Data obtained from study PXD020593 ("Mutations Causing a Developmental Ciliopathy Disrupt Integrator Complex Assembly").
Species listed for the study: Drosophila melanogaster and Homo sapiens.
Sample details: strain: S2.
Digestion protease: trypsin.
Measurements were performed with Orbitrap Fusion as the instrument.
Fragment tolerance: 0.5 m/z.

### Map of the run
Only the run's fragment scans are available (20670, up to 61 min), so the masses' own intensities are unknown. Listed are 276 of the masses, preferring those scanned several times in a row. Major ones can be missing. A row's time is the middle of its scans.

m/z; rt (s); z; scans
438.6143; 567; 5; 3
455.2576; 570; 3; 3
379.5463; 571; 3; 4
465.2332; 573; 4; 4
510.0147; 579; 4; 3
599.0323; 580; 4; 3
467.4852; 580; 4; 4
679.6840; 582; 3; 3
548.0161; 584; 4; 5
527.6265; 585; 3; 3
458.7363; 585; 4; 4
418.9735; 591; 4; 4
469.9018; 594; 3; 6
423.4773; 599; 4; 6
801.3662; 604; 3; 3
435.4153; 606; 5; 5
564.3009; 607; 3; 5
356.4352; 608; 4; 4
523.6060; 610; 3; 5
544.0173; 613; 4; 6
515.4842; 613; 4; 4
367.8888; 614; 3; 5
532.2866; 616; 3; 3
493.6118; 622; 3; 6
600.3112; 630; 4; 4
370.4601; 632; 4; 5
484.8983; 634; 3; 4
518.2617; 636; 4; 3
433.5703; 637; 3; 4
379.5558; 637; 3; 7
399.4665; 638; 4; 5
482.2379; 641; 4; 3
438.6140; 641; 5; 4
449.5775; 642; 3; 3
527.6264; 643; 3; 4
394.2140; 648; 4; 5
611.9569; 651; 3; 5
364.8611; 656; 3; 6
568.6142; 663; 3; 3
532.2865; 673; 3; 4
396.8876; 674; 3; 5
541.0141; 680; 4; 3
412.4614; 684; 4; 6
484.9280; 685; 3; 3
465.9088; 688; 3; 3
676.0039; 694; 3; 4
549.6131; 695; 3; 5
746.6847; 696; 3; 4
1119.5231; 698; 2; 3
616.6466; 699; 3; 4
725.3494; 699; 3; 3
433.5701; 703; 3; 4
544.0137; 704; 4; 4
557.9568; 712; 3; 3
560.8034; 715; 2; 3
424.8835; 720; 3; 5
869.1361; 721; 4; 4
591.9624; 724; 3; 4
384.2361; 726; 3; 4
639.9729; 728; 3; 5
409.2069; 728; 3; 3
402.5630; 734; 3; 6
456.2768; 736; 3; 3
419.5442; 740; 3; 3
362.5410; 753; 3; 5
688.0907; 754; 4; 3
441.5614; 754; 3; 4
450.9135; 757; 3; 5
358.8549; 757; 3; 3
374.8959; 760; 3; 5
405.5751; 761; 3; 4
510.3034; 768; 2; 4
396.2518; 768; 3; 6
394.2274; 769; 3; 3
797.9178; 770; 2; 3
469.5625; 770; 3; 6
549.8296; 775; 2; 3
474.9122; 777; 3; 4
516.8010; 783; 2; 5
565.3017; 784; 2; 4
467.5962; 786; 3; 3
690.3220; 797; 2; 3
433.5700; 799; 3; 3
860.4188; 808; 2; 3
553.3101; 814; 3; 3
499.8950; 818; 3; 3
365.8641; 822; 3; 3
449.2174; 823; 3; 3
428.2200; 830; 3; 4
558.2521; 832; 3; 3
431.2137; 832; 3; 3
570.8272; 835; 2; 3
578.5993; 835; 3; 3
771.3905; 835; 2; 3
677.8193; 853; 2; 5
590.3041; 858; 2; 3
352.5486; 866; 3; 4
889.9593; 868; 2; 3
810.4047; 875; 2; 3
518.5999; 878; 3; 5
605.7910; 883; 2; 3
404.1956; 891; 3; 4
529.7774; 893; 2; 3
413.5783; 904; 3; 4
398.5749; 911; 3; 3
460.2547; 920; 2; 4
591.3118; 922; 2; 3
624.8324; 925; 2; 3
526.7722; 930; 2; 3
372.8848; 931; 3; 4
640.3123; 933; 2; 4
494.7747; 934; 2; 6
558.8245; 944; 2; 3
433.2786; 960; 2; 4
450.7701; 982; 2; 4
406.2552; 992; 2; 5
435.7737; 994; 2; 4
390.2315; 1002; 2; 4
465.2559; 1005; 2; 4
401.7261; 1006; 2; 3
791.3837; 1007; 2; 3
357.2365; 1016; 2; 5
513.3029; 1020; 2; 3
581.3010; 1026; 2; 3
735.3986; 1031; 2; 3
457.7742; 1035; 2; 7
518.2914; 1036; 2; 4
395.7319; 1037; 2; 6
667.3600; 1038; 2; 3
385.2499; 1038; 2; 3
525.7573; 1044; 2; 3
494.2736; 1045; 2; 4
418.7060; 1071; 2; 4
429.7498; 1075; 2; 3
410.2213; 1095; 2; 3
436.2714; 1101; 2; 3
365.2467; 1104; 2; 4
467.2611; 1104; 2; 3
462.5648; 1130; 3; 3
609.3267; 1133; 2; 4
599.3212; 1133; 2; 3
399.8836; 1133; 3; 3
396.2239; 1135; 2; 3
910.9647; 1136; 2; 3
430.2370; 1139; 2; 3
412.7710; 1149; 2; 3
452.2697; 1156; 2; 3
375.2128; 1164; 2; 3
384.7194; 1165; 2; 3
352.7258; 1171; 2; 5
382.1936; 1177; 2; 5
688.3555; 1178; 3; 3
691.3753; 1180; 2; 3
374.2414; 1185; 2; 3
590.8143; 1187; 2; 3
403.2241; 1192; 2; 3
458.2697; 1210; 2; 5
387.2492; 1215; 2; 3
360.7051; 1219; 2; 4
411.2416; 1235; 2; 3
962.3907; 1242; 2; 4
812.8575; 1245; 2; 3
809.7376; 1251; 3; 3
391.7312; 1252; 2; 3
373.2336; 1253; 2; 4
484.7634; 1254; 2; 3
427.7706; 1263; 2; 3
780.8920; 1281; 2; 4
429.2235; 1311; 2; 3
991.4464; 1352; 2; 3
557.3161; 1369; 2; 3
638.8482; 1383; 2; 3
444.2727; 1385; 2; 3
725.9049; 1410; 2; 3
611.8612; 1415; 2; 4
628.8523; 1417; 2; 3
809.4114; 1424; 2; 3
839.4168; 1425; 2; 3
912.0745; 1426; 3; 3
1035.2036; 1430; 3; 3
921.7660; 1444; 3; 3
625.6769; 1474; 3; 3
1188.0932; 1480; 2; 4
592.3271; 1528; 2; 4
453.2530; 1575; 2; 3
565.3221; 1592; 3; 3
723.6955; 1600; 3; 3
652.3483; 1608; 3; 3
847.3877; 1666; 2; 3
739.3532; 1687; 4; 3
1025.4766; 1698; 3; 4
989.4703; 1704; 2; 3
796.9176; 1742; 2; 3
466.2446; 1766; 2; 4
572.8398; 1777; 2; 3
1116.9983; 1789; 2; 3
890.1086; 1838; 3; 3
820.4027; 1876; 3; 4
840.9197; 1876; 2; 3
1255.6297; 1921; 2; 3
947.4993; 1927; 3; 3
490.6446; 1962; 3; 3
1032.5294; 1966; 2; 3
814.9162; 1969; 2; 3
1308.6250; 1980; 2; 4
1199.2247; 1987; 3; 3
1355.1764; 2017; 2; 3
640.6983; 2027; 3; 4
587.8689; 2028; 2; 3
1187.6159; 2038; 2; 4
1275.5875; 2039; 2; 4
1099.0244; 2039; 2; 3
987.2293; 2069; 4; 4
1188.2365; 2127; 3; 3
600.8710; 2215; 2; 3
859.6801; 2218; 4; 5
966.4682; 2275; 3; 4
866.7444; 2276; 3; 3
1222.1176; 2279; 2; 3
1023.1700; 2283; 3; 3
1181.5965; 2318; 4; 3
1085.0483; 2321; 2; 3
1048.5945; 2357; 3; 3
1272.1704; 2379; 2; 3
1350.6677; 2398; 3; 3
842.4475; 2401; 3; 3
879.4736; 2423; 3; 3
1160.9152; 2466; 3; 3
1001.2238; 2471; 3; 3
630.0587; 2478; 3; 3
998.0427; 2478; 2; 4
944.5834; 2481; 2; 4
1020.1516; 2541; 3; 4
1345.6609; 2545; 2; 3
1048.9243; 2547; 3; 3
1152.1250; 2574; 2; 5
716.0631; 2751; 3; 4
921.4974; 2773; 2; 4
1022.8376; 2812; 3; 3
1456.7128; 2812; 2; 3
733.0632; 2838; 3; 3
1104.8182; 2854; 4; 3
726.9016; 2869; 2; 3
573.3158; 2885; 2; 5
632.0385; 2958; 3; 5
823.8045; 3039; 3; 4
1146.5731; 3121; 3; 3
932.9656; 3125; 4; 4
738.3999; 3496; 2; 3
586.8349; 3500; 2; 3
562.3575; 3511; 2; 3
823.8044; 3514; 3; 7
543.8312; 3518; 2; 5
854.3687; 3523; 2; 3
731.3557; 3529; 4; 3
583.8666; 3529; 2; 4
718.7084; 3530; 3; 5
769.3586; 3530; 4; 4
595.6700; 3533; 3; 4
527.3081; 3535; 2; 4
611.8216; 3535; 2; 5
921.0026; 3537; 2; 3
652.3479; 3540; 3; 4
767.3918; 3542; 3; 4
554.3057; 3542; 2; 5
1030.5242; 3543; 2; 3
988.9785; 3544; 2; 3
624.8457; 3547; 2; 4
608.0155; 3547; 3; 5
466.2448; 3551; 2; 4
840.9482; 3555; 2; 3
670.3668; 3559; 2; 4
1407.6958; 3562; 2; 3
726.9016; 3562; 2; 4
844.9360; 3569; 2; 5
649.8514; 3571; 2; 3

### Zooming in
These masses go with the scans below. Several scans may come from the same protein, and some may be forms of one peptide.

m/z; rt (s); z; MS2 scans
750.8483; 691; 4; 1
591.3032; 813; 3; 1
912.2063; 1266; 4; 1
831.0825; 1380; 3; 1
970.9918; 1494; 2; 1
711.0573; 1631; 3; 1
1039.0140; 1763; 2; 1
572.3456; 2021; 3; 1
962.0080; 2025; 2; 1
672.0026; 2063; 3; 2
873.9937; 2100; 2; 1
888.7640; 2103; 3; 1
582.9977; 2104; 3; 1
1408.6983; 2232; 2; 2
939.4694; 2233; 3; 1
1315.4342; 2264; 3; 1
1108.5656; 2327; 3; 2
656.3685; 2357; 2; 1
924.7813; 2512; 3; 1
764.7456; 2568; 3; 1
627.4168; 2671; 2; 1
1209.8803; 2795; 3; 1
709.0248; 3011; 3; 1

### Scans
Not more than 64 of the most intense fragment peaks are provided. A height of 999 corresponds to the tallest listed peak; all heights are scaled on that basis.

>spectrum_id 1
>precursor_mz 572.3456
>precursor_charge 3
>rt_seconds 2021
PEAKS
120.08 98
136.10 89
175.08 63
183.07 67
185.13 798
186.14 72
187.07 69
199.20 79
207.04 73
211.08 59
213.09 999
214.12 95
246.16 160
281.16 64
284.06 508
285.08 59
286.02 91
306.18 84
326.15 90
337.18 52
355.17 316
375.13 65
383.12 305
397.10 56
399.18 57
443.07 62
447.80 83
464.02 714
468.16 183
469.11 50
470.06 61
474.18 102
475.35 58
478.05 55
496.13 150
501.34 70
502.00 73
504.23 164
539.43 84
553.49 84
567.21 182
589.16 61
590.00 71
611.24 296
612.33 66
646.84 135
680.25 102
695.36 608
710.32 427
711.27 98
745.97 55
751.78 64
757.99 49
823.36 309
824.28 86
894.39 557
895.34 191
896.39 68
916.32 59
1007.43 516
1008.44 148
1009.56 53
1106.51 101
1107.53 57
Top candidate: VLLPDAVLAIVHVEAR - 99%
Marked peaks: 175.08 is y1, 185.13 is a2, 213.09 is b2, 246.16 is y2, 306.18 is y5++, 326.15 is b3, 375.13 is y3, 447.80 is y8++, 464.02 is y13+++, 474.18 is y4, 504.23 is y9++, 539.43 is y15+++, 611.24 is y5, 646.84 is y12++, 695.36 is y13++, 710.32 is y6, 711.27 is y6 13C, 751.78 is y14++, 823.36 is y7, 824.28 is y7 13C, 894.39 is y8, 895.34 is y8 13C, 1007.43 is y9, 1008.44 is y9 13C, 1106.51 is y10, 1107.53 is y10 13C

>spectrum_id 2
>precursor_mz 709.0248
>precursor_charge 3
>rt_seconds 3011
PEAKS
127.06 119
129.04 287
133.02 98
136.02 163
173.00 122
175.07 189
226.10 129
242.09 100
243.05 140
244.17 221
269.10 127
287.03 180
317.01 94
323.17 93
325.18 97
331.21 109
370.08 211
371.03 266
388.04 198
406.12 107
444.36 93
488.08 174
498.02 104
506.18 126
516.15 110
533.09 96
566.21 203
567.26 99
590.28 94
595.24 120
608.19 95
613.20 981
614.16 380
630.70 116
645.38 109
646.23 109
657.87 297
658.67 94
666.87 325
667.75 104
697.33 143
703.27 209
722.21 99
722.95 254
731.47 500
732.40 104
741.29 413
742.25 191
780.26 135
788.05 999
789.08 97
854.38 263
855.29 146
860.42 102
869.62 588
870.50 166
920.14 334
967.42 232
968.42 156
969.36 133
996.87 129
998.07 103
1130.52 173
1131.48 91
Top candidate: no peptide assigned

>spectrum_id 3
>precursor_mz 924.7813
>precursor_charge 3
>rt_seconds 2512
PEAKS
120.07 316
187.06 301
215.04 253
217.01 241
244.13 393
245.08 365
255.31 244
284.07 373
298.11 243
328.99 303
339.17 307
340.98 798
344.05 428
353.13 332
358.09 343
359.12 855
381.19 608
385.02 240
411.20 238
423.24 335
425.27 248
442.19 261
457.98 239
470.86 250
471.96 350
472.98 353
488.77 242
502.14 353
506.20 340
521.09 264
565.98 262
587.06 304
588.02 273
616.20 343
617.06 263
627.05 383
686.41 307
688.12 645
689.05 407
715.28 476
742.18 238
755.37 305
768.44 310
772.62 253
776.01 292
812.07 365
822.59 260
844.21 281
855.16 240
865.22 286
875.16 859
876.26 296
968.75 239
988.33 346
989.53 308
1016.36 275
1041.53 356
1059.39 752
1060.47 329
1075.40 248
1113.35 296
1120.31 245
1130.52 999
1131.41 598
Top candidate: [-17.0265]-QSC[+57.0215]LDTQLNSIVNSVAALC[+57.0215]VNPETR - 99%
Marked peaks: 340.98 is b3-H2O, 358.09 is y6++, 359.12 is b3, 471.96 is b4, 502.14 is y4, 587.06 is b5, 616.20 is y5, 688.12 is b6, 715.28 is y6, 772.62 is b14++, 865.22 is y16++, 875.16 is y7, 876.26 is y7 13C, 988.33 is y8, 1059.39 is y9, 1060.47 is y9 13C, 1113.35 is b10-NH3 or y10-NH3, 1130.52 is y10, 1131.41 is y10 13C

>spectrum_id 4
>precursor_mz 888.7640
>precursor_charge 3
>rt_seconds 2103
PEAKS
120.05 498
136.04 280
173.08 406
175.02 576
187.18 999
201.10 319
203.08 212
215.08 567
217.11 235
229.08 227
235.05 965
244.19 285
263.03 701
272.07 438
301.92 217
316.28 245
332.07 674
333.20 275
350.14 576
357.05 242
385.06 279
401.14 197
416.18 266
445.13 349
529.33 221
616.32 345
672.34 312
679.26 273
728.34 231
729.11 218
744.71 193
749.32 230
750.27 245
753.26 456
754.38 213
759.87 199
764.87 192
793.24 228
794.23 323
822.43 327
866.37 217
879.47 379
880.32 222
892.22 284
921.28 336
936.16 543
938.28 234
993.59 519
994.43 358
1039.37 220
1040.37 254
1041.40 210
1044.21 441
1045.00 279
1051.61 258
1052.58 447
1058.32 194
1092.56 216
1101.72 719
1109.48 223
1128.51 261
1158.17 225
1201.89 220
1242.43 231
Top candidate: DFSLDTDLDGEIYADQLHSLIQR - 99%
Marked peaks: 120.05 is imm F, 136.04 is imm Y, 175.02 is y1, 235.05 is a2, 263.03 is b2, 332.07 is b3-H2O, 350.14 is b3, 416.18 is y3, 445.13 is b4-H2O, 529.33 is y4, 616.32 is y5, 672.34 is y11++, 679.26 is b6, 753.26 is y6, 754.38 is y6 13C, 793.24 is y13++, 794.23 is b7, 866.37 is y7, 879.47 is y15++, 936.16 is y16++, 993.59 is y17++, 1044.21 is y18++, 1092.56 is y19-H2O++ or y9-NH3, 1101.72 is y19++, 1109.48 is y9, 1158.17 is y20++, 1201.89 is y21++

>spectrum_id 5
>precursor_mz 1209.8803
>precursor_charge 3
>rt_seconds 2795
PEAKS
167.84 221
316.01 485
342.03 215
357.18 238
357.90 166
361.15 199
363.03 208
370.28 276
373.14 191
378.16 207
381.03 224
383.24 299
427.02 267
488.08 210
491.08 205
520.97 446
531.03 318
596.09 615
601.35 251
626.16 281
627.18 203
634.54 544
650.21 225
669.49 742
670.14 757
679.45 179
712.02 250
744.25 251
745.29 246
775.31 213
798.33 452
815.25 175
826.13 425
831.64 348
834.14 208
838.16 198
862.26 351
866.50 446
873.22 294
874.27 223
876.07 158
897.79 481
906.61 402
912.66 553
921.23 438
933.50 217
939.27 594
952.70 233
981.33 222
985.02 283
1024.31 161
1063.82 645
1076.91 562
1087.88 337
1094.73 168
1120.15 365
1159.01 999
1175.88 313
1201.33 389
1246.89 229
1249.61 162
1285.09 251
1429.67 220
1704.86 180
Top candidate: no peptide assigned

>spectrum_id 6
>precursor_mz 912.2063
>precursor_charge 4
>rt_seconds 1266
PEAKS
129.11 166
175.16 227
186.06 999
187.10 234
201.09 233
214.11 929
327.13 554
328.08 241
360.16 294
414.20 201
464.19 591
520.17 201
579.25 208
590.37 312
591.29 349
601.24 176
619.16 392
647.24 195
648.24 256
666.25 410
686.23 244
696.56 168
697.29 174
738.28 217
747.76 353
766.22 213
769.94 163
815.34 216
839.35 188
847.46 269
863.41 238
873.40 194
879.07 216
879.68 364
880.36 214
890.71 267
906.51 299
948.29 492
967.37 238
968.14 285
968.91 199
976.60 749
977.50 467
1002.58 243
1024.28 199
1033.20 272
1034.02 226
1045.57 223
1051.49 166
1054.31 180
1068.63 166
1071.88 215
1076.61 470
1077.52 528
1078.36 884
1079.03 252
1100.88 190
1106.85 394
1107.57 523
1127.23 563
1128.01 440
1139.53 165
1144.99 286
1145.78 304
Top candidate: NVISPPEKQDANVTSLGNSSIQSLNSTSATEDGKR isolated at M+1 - 98%
Marked peaks: 175.16 is y1, 186.06 is a2, 214.11 is b2, 327.13 is b3, 360.16 is y3, 414.20 is b4, 590.37 is b11++ or b6-H2O, 591.29 is b6-NH3, 647.24 is b12++, 747.76 is b14++ or y14++, 863.41 is y8, 948.29 is y18++, 967.37 is y19-H2O++ or b19-H2O++, 976.60 is y19++ or b19++, 1033.20 is y20++, 1045.57 is y30+++, 1051.49 is y10, 1076.61 is y21++ or b21++, 1106.85 is y32+++, 1127.23 is y22++

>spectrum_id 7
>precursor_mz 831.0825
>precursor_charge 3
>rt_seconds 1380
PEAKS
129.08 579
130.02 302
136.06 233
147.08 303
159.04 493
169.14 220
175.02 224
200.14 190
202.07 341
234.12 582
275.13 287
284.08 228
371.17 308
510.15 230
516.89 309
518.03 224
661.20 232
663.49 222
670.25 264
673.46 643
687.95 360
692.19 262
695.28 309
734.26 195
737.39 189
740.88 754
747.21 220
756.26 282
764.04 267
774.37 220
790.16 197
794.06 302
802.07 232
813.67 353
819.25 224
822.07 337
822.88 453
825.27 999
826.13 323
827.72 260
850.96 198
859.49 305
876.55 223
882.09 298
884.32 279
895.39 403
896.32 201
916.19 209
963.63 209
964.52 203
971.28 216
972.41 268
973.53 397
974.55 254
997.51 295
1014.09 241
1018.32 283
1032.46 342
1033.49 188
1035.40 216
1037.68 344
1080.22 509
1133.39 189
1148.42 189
Top candidate: SNSEKDIDEVLQTHTVFTNVSK - 99%
Marked peaks: 129.08 is y1-H2O, 147.08 is y1, 202.07 is b2, 234.12 is y2, 510.15 is b9++, 516.89 is y9++, 661.20 is b6, 687.95 is y12++, 692.19 is y18+++, 695.28 is y6, 737.39 is y13++, 756.26 is b7-H2O, 764.04 is y20+++, 774.37 is b7, 802.07 is y14++ or y21+++, 825.27 is prec-H2O+++, 859.49 is y15++, 895.39 is y8, 896.32 is y8 13C, 916.19 is y16++, 963.63 is b17-H2O++, 972.41 is b17++, 973.53 is y17++, 1014.09 is b18-H2O++, 1018.32 is b9, 1032.46 is y9, 1033.49 is y9 13C, 1037.68 is y18++, 1080.22 is b19++, 1133.39 is y10

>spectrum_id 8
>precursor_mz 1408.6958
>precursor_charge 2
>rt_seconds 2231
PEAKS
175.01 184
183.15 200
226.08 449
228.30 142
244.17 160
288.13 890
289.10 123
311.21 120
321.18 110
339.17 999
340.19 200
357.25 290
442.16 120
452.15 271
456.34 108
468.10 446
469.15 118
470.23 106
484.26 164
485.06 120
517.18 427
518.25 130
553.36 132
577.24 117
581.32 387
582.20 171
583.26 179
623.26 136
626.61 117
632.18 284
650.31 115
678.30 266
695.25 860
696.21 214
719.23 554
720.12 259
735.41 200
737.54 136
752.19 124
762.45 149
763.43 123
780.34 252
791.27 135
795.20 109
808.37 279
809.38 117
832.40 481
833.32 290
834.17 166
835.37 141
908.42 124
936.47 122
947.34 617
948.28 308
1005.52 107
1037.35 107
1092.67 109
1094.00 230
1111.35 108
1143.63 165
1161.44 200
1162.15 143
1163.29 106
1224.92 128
Top candidate: IPQIENLGATLDQFDTIDLSDNDLR - 99%
Marked peaks: 175.01 is y1, 183.15 is a2, 288.13 is y2, 311.21 is a3, 321.18 is b3-H2O, 339.17 is b3, 452.15 is b4, 517.18 is y4, 518.25 is y4 13C, 581.32 is b5, 582.20 is b5 13C, 632.18 is y5, 678.30 is b6-NH3, 695.25 is b6, 696.21 is b6 13C, 719.23 is y6, 720.12 is y6 13C, 780.34 is a7, 791.27 is b7-NH3, 808.37 is b7, 809.38 is b7 13C, 832.40 is y7, 833.32 is y7 13C, 908.42 is a9, 936.47 is b9, 947.34 is y8, 948.28 is y8 13C, 1037.35 is b10, 1161.44 is y10

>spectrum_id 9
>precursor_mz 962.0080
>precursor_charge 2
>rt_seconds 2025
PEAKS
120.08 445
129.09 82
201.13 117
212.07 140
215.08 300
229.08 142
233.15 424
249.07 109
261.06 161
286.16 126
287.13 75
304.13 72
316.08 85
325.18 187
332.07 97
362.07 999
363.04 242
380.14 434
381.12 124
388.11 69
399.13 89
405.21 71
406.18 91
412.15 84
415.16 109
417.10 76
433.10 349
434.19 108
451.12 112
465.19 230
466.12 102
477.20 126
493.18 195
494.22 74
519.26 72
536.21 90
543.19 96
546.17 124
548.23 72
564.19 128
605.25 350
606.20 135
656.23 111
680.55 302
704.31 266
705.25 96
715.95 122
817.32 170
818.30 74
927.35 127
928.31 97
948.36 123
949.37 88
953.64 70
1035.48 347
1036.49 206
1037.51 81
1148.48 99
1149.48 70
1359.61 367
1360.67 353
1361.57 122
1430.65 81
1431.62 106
Top candidate: MTFIAPNLSMIVGASTAAK - 99%
Marked peaks: 120.08 is imm F, 129.09 is y1-H2O, 201.13 is y2-NH3, 215.08 is b2-H2O, 233.15 is b2, 362.07 is b3-H2O, 363.04 is b3-H2O 13C, 380.14 is b3, 381.12 is b3 13C, 465.19 is a4, 477.20 is y5, 493.18 is b4, 494.22 is b4 13C, 536.21 is a5, 546.17 is b5-H2O, 548.23 is y6, 564.19 is b5, 605.25 is y7, 606.20 is y7 13C, 680.55 is y14++, 704.31 is y8, 705.25 is y8 13C, 715.95 is y15++, 817.32 is y9, 818.30 is y9 13C, 948.36 is y10, 949.37 is y10 13C, 953.64 is prec-NH3++, 1035.48 is y11, 1036.49 is y11 13C, 1148.48 is y12, 1149.48 is y12 13C, 1359.61 is y14, 1360.67 is y14 13C, 1430.65 is y15

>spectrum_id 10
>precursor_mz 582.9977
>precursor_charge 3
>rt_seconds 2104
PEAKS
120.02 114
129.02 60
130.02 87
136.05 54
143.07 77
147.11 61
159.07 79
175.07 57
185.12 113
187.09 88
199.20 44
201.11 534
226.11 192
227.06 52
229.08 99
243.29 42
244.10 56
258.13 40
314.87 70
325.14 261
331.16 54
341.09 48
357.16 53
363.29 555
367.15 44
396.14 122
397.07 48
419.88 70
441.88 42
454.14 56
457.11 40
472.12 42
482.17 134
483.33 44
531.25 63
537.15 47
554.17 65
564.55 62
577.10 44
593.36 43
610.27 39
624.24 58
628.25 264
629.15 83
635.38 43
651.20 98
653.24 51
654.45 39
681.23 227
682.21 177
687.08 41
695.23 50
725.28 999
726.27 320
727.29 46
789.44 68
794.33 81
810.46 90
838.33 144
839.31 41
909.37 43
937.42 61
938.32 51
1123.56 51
Top candidate: DIPQVAWVLPPSISPK - 99%
Marked peaks: 129.02 is y1-H2O, 130.02 is y1-NH3, 147.11 is y1, 159.07 is imm W, 201.11 is a2, 226.11 is y2-H2O, 229.08 is b2, 244.10 is y2, 331.16 is y3, 363.29 is y7++, 419.88 is y8++, 454.14 is b4, 531.25 is y5, 610.27 is y6-H2O, 624.24 is b6, 628.25 is y6, 629.15 is y6 13C, 725.28 is y7, 726.27 is y7 13C, 810.46 is b7, 838.33 is y8, 839.31 is y8 13C, 909.37 is b8, 937.42 is y9, 1123.56 is y10

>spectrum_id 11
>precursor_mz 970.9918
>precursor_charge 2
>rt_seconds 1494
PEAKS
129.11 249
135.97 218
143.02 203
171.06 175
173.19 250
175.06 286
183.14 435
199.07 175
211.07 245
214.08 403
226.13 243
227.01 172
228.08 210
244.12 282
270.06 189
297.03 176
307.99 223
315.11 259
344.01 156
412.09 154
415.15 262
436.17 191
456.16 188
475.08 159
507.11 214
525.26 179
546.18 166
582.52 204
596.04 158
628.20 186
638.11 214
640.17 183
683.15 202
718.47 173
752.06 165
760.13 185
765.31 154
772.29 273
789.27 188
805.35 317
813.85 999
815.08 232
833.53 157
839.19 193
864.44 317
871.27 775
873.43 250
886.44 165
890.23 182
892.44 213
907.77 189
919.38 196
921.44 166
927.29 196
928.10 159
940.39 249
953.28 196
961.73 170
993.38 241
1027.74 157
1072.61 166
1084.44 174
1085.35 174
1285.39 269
Top candidate: AAATPLMNSNVVEDINGPK - 99%
Marked peaks: 129.11 is y1-H2O, 143.02 is b2, 214.08 is b3, 226.13 is y2-H2O, 244.12 is y2, 297.03 is b4-H2O, 315.11 is b4, 412.09 is b5, 415.15 is y4, 525.26 is b6, 628.20 is a7, 765.31 is y14++, 772.29 is y7, 813.85 is y15++, 864.44 is y16++, 871.27 is y8, 1084.44 is y10

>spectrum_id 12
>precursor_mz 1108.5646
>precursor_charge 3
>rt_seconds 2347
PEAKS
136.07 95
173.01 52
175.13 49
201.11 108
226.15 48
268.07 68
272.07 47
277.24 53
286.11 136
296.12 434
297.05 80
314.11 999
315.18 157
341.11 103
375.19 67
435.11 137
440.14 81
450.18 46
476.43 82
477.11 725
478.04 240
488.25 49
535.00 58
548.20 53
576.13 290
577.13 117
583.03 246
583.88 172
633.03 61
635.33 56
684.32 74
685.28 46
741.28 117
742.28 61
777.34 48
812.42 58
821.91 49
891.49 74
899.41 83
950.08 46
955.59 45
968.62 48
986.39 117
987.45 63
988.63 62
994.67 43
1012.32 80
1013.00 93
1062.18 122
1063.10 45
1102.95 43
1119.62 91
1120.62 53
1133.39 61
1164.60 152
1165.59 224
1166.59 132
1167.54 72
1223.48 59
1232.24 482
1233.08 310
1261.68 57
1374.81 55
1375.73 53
Top candidate: [+42.0106]-ASLYVGDLPQDVNESGLFDKFSSAGPVLSIR - 99%
Marked peaks: 136.07 is imm Y, 173.01 is a2, 175.13 is y1, 201.11 is b2, 286.11 is a3, 296.12 is b3-H2O, 314.11 is b3, 375.19 is y3, 450.18 is y9++, 477.11 is b4, 478.04 is b4 13C, 488.25 is y4, 548.20 is a5, 576.13 is b5, 577.13 is b5 13C, 633.03 is b6, 684.32 is y6, 741.28 is y7, 742.28 is y7 13C, 812.42 is y8, 899.41 is y9, 955.59 is y18++, 986.39 is y10, 987.45 is y10 13C, 1013.00 is y19++, 1062.18 is y20++, 1119.62 is y21++, 1133.39 is y11, 1232.24 is y23++, 1261.68 is y12, 1374.81 is y26++

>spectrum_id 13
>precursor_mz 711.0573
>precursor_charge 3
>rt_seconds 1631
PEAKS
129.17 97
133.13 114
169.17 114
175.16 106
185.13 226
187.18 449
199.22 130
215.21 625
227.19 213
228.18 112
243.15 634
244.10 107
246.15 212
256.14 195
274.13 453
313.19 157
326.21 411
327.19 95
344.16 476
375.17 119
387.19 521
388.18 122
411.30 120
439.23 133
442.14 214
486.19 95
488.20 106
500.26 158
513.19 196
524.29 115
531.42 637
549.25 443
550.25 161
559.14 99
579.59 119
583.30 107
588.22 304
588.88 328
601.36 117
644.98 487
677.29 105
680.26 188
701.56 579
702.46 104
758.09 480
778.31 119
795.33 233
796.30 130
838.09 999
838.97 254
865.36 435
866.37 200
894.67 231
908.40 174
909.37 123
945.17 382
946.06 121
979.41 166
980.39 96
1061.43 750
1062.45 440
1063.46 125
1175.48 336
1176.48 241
Top candidate: LETIC[+57.0215]LLINPVSTKPNYR - 99%
Marked peaks: 175.16 is y1, 215.21 is a2, 243.15 is b2, 326.21 is b3-H2O, 344.16 is b3, 439.23 is b4-H2O, 531.42 is y9++, 549.25 is y4, 550.25 is y4 13C, 559.14 is y14+++, 588.22 is y10++, 644.98 is y11++, 677.29 is y5, 701.56 is y12++, 758.09 is y13++, 778.31 is y6, 838.09 is y14++, 865.36 is y7, 866.37 is y7 13C, 894.67 is y15++, 945.17 is y16++, 979.41 is b17++, 1061.43 is y9, 1062.45 is y9 13C, 1175.48 is y10, 1176.48 is y10 13C

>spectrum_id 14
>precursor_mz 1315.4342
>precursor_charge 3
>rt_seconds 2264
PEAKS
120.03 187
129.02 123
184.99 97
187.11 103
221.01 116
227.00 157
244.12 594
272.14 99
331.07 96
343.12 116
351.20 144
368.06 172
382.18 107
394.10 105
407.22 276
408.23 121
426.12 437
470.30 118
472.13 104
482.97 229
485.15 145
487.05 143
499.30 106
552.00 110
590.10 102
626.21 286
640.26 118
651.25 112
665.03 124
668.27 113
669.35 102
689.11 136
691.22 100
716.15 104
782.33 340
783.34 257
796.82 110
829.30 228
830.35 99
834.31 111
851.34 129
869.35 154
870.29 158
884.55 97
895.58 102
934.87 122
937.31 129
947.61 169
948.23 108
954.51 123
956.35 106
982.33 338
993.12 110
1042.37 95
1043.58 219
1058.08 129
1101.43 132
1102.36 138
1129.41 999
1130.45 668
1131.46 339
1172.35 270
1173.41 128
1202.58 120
Top candidate: no reliable match

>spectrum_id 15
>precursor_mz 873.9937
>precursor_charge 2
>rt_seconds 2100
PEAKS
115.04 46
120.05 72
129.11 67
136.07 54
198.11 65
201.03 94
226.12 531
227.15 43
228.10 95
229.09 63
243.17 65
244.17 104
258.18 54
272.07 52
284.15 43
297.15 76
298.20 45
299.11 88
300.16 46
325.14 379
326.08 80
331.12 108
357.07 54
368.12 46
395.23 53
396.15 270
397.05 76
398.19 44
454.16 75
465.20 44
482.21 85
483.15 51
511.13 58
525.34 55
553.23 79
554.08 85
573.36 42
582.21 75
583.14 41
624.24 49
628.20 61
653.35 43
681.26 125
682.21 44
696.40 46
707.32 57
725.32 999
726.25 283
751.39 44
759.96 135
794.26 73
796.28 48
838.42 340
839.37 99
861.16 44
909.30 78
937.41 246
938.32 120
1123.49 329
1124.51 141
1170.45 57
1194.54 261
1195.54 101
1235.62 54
Same neutral mass as scan 10, in a different charge state and at about the same time. The peaks in common include that scan's b8, y2, y3, y6, y7, y8, y9 and y10.
Top candidate: DIPQVAWVLPPSISPK - 99%
Marked peaks: 129.11 is y1-H2O, 201.03 is a2, 226.12 is y2-H2O, 244.17 is y2, 326.08 is b3, 331.12 is y3, 454.16 is b4, 525.34 is a5, 553.23 is b5, 624.24 is b6, 628.20 is y6, 707.32 is y7-H2O, 725.32 is y7, 726.25 is y7 13C, 759.96 is y14++, 838.42 is y8, 839.37 is y8 13C, 909.30 is b8, 937.41 is y9, 938.32 is y9 13C, 1123.49 is y10, 1124.51 is y10 13C, 1194.54 is y11, 1195.54 is y11 13C

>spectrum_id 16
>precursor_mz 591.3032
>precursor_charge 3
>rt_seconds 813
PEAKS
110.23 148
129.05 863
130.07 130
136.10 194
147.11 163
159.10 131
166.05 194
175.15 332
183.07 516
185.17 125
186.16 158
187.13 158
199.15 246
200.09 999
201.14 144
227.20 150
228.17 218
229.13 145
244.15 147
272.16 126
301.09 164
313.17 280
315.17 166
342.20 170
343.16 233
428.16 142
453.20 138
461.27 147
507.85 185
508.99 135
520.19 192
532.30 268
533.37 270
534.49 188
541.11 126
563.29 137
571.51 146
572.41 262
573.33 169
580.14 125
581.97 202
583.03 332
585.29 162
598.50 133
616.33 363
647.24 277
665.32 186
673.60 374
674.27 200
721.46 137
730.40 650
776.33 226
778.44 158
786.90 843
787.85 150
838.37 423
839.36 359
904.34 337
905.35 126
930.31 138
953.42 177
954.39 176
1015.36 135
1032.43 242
Top candidate: AQLLDAQQQEDAASKR - 99%
Marked peaks: 175.15 is y1, 183.07 is b2-NH3, 200.09 is b2, 313.17 is b3, 453.20 is y8++, 461.27 is y4, 532.30 is y5, 563.29 is b10++, 585.29 is prec-H2O+++, 616.33 is y11++, 647.24 is y6 or b12-H2O++, 673.60 is y12++, 730.40 is y13++, 776.33 is y7, 786.90 is y14++, 904.34 is y8, 905.35 is y8 13C, 1032.43 is y9

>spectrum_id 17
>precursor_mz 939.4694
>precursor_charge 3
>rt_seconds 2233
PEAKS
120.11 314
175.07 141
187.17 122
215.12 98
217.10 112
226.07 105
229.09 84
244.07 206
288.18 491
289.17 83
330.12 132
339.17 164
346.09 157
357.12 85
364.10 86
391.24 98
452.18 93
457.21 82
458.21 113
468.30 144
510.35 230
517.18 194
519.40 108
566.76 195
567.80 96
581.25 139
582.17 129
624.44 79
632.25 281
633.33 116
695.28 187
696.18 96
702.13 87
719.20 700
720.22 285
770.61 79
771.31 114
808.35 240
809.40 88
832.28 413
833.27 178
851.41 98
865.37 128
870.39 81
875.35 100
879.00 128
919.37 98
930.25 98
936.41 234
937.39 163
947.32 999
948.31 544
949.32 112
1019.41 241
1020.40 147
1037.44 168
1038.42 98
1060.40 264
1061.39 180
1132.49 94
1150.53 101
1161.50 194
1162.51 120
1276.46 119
Same neutral mass as scan 8, in a different charge state and at about the same time. Shared peaks include scan 8's y1, y2, y4, y5, y6, y7, y8 and y10.
Top candidate: IPQIENLGATLDQFDTIDLSDNDLR - 99%
Marked peaks: 120.11 is imm F, 175.07 is y1, 288.18 is y2, 339.17 is b3, 452.18 is b4, 517.18 is y4, 581.25 is b5, 624.44 is b12-H2O++, 632.25 is y5, 695.28 is b6, 696.18 is b6 13C, 719.20 is y6, 720.22 is y6 13C, 771.31 is b14++, 808.35 is b7, 809.40 is b7 13C, 832.28 is y7, 833.27 is y7 13C, 865.37 is b8, 879.00 is b16++, 919.37 is b9-NH3, 936.41 is b9, 937.39 is b9 13C, 947.32 is y8, 948.31 is y8 13C, 1019.41 is b10-H2O, 1037.44 is b10, 1038.42 is b10 13C, 1060.40 is y9, 1132.49 is b11-H2O, 1150.53 is b11, 1161.50 is y10, 1162.51 is y10 13C, 1276.46 is y11

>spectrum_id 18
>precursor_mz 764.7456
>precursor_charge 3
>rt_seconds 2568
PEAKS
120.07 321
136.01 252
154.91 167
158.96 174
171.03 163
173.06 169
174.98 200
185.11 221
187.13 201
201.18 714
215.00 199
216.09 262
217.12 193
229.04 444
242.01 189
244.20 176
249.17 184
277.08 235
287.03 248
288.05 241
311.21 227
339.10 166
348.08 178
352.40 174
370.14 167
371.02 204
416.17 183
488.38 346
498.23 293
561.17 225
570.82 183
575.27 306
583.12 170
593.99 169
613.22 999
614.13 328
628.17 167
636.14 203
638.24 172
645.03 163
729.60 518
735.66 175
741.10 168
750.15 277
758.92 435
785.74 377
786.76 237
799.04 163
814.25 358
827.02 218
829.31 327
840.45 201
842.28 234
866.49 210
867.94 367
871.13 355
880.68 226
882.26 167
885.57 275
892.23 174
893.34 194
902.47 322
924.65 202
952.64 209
Top candidate: no confident match

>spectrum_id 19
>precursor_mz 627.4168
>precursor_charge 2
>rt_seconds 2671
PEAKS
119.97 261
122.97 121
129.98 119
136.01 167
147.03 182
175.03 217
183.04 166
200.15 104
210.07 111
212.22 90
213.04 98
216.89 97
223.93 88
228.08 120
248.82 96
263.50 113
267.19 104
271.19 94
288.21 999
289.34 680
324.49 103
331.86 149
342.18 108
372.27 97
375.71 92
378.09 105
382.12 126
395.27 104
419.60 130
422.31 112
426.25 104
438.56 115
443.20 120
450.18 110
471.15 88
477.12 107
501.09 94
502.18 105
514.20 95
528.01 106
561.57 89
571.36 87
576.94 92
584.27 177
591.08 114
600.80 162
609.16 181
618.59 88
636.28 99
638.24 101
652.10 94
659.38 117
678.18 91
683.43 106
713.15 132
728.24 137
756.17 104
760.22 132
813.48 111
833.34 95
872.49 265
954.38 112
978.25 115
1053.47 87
Top candidate: unidentified

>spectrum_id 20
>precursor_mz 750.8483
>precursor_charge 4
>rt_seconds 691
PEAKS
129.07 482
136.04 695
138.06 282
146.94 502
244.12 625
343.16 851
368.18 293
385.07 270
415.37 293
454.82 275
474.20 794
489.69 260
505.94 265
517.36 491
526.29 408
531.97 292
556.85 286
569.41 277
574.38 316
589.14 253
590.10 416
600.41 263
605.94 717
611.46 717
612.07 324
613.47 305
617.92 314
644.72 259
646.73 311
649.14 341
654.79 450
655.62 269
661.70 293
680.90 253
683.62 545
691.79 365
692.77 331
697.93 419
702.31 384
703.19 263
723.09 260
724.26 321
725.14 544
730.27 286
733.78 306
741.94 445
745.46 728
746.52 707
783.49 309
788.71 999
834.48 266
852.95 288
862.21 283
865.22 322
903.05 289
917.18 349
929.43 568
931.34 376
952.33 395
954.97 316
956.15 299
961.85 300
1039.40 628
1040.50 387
Top candidate: SQHQHQQHATHQQQQESSYLDMPVK - 99%
Marked peaks: 129.07 is y1-H2O, 136.04 is imm Y, 146.94 is y1, 343.16 is y3, 474.20 is y4, 589.14 is y5, 702.31 is y6, 725.14 is b12++, 788.71 is b13++, 852.95 is b14++, 917.18 is b15++, 952.33 is y8, 1039.40 is y9, 1040.50 is y9 13C

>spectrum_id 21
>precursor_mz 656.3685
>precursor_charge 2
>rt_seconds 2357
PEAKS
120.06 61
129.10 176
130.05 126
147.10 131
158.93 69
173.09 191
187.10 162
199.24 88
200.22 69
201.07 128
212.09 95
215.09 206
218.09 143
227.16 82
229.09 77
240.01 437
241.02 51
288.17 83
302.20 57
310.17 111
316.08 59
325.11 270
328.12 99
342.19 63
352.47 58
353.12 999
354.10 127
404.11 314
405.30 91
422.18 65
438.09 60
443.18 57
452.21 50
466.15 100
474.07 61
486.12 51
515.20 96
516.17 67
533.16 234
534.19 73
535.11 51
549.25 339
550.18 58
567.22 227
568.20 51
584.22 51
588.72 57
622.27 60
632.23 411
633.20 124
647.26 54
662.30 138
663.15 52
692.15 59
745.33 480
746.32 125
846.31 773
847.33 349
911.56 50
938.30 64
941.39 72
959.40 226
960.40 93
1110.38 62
Top candidate: [-17.0265]-QQLLTLVEWAK - 99%
Marked peaks: 129.10 is y1-H2O, 147.10 is y1, 158.93 is imm W, 201.07 is y2-NH3, 212.09 is a2, 218.09 is y2, 240.01 is b2, 325.11 is a3, 353.12 is b3, 354.10 is b3 13C, 404.11 is y3, 405.30 is y3 13C, 438.09 is a4, 466.15 is b4, 515.20 is y4-H2O, 533.16 is y4, 534.19 is y4 13C, 549.25 is b5-H2O, 567.22 is b5, 568.20 is b5 13C, 632.23 is y5, 633.20 is y5 13C, 647.26 is prec-H2O++, 662.30 is b6-H2O, 663.15 is b6-H2O 13C, 745.33 is y6, 746.32 is y6 13C, 846.31 is y7, 847.33 is y7 13C, 941.39 is y8-H2O, 959.40 is y8, 960.40 is y8 13C

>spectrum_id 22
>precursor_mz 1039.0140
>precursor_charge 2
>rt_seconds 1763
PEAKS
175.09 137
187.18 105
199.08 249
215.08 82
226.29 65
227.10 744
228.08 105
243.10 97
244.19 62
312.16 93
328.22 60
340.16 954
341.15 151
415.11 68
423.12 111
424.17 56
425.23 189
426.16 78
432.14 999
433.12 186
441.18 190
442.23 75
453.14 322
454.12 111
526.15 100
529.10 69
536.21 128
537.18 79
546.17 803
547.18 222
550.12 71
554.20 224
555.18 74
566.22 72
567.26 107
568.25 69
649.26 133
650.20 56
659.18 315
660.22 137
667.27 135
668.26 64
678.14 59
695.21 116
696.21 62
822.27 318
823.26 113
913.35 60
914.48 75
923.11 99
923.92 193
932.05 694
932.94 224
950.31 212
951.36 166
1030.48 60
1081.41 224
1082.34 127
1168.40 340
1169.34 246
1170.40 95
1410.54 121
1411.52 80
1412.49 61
Top candidate: LTPELINQSMQYINPC[+57.0215]R - 99%
Marked peaks: 175.09 is y1, 187.18 is a2, 215.08 is b2, 312.16 is b3, 415.11 is y3-NH3, 423.12 is b4-H2O, 432.14 is y3, 433.12 is y3 13C, 441.18 is b4, 442.23 is b4 13C, 526.15 is a5, 529.10 is y4-NH3, 536.21 is b5-H2O, 546.17 is y4, 547.18 is y4 13C, 554.20 is b5, 555.18 is b5 13C, 649.26 is b6-H2O, 650.20 is b6-H2O 13C, 659.18 is y5, 660.22 is y5 13C, 667.27 is b6, 668.26 is b6 13C, 822.27 is y6, 823.26 is y6 13C, 932.05 is y15++, 950.31 is y7, 1081.41 is y8, 1082.34 is y8 13C, 1168.40 is y9, 1169.34 is y9 13C, 1410.54 is y11, 1411.52 is y11 13C

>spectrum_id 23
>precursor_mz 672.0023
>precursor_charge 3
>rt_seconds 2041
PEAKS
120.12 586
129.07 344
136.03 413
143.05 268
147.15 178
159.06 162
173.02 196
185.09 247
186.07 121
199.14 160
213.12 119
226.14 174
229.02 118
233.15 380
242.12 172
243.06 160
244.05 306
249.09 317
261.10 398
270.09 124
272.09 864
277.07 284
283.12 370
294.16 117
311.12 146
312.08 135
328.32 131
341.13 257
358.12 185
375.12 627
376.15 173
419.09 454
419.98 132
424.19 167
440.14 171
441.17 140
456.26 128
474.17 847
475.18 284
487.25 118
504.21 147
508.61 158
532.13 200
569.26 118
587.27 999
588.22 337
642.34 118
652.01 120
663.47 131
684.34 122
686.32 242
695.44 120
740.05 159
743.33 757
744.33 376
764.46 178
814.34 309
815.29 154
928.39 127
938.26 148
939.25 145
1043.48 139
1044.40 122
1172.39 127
Top candidate: DGVFIYFEDNAGVIVNNK - 85%; DGVFLYFEDNAGVIVNNK - 10%
Mass alone cannot separate the I and L versions.
Marked peaks (top candidate): 120.12 is imm F, 129.07 is y1-H2O, 136.03 is imm Y, 147.15 is y1, 173.02 is b2, 244.05 is a3, 261.10 is y2, 272.09 is b3, 294.16 is y5++, 358.12 is y3-NH3, 375.12 is y3, 376.15 is y3 13C, 419.09 is b4, 419.98 is b4 13C, 474.17 is y4, 475.18 is y4 13C, 504.21 is a5, 532.13 is b5, 569.26 is y5-H2O, 587.27 is y5, 588.22 is y5 13C, 686.32 is y6, 743.33 is y7, 744.33 is y7 13C, 814.34 is y8, 815.29 is y8 13C, 928.39 is y9, 1043.48 is y10, 1172.39 is y11 or a10

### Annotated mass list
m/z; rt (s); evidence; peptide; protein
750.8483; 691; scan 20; SQHQHQQHATHQQQQESSYLDMPVK; Hnf4
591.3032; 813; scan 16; AQLLDAQQQEDAASKR; Klp3A
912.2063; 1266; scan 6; NVISPPEKQDANVTSLGNSSIQSLNSTSATEDGKR isolated at M+1; Klp3A
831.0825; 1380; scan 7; SNSEKDIDEVLQTHTVFTNVSK; Ribosome maturation protein SBDS (B5RJ18)
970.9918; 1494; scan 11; AAATPLMNSNVVEDINGPK; Klp3A
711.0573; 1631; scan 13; LETIC[+57.0215]LLINPVSTKPNYR; U2A
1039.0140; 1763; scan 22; LTPELINQSMQYINPC[+57.0215]R; U2A
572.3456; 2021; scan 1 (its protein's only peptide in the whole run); VLLPDAVLAIVHVEAR; syd (rests on one peptide)
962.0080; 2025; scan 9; MTFIAPNLSMIVGASTAAK; Prp31
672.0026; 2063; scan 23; DGVFIYFEDNAGVIVNNK; RpL23
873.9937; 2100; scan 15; DIPQVAWVLPPSISPK; Ythdc1
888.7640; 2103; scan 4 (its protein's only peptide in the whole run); DFSLDTDLDGEIYADQLHSLIQR; Uncharacterized protein, isoform C (M9PB41) (rests on one peptide)
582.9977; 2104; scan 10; DIPQVAWVLPPSISPK; Ythdc1
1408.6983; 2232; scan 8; IPQIENLGATLDQFDTIDLSDNDLR; U2A
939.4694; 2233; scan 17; IPQIENLGATLDQFDTIDLSDNDLR; U2A
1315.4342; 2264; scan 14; no label; -
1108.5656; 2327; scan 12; [+42.0106]-ASLYVGDLPQDVNESGLFDKFSSAGPVLSIR; pAbp
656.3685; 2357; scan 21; [-17.0265]-QQLLTLVEWAK; Hnf4
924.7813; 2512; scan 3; [-17.0265]-QSC[+57.0215]LDTQLNSIVNSVAALC[+57.0215]VNPETR; Ribosome maturation protein SBDS (B5RJ18)
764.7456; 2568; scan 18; no label; -
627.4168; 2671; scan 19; no label; -
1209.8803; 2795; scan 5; no label; -
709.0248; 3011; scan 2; no label; -

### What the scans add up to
- Scans 3 and 7: 2 peptides of Ribosome maturation protein SBDS (CG8549-RA, B5RJ18). These scans cover residues 50-71 and 110-134 of its 260 residues.
- Scans 6, 11 and 16: 3 peptides of EG:BACR25B3.9 protein (Klp3A, Q9XZ29). These scans cover residues 900-915, 1040-1074 and 1177-1195 of its 1212 residues.
- Scans 8, 13, 17 and 22: 3 peptides of Probable U2 small nuclear ribonucleoprotein A' (U2A, Q9V4Q8). These scans cover residues 4-20, 31-55 and 115-132 of its 265 residues.
- Scans 20 and 21: 2 peptides of Transcription factor HNF-4 homolog (Hnf4, P49866). These scans cover residues 281-291 and 580-604 of its 704 residues.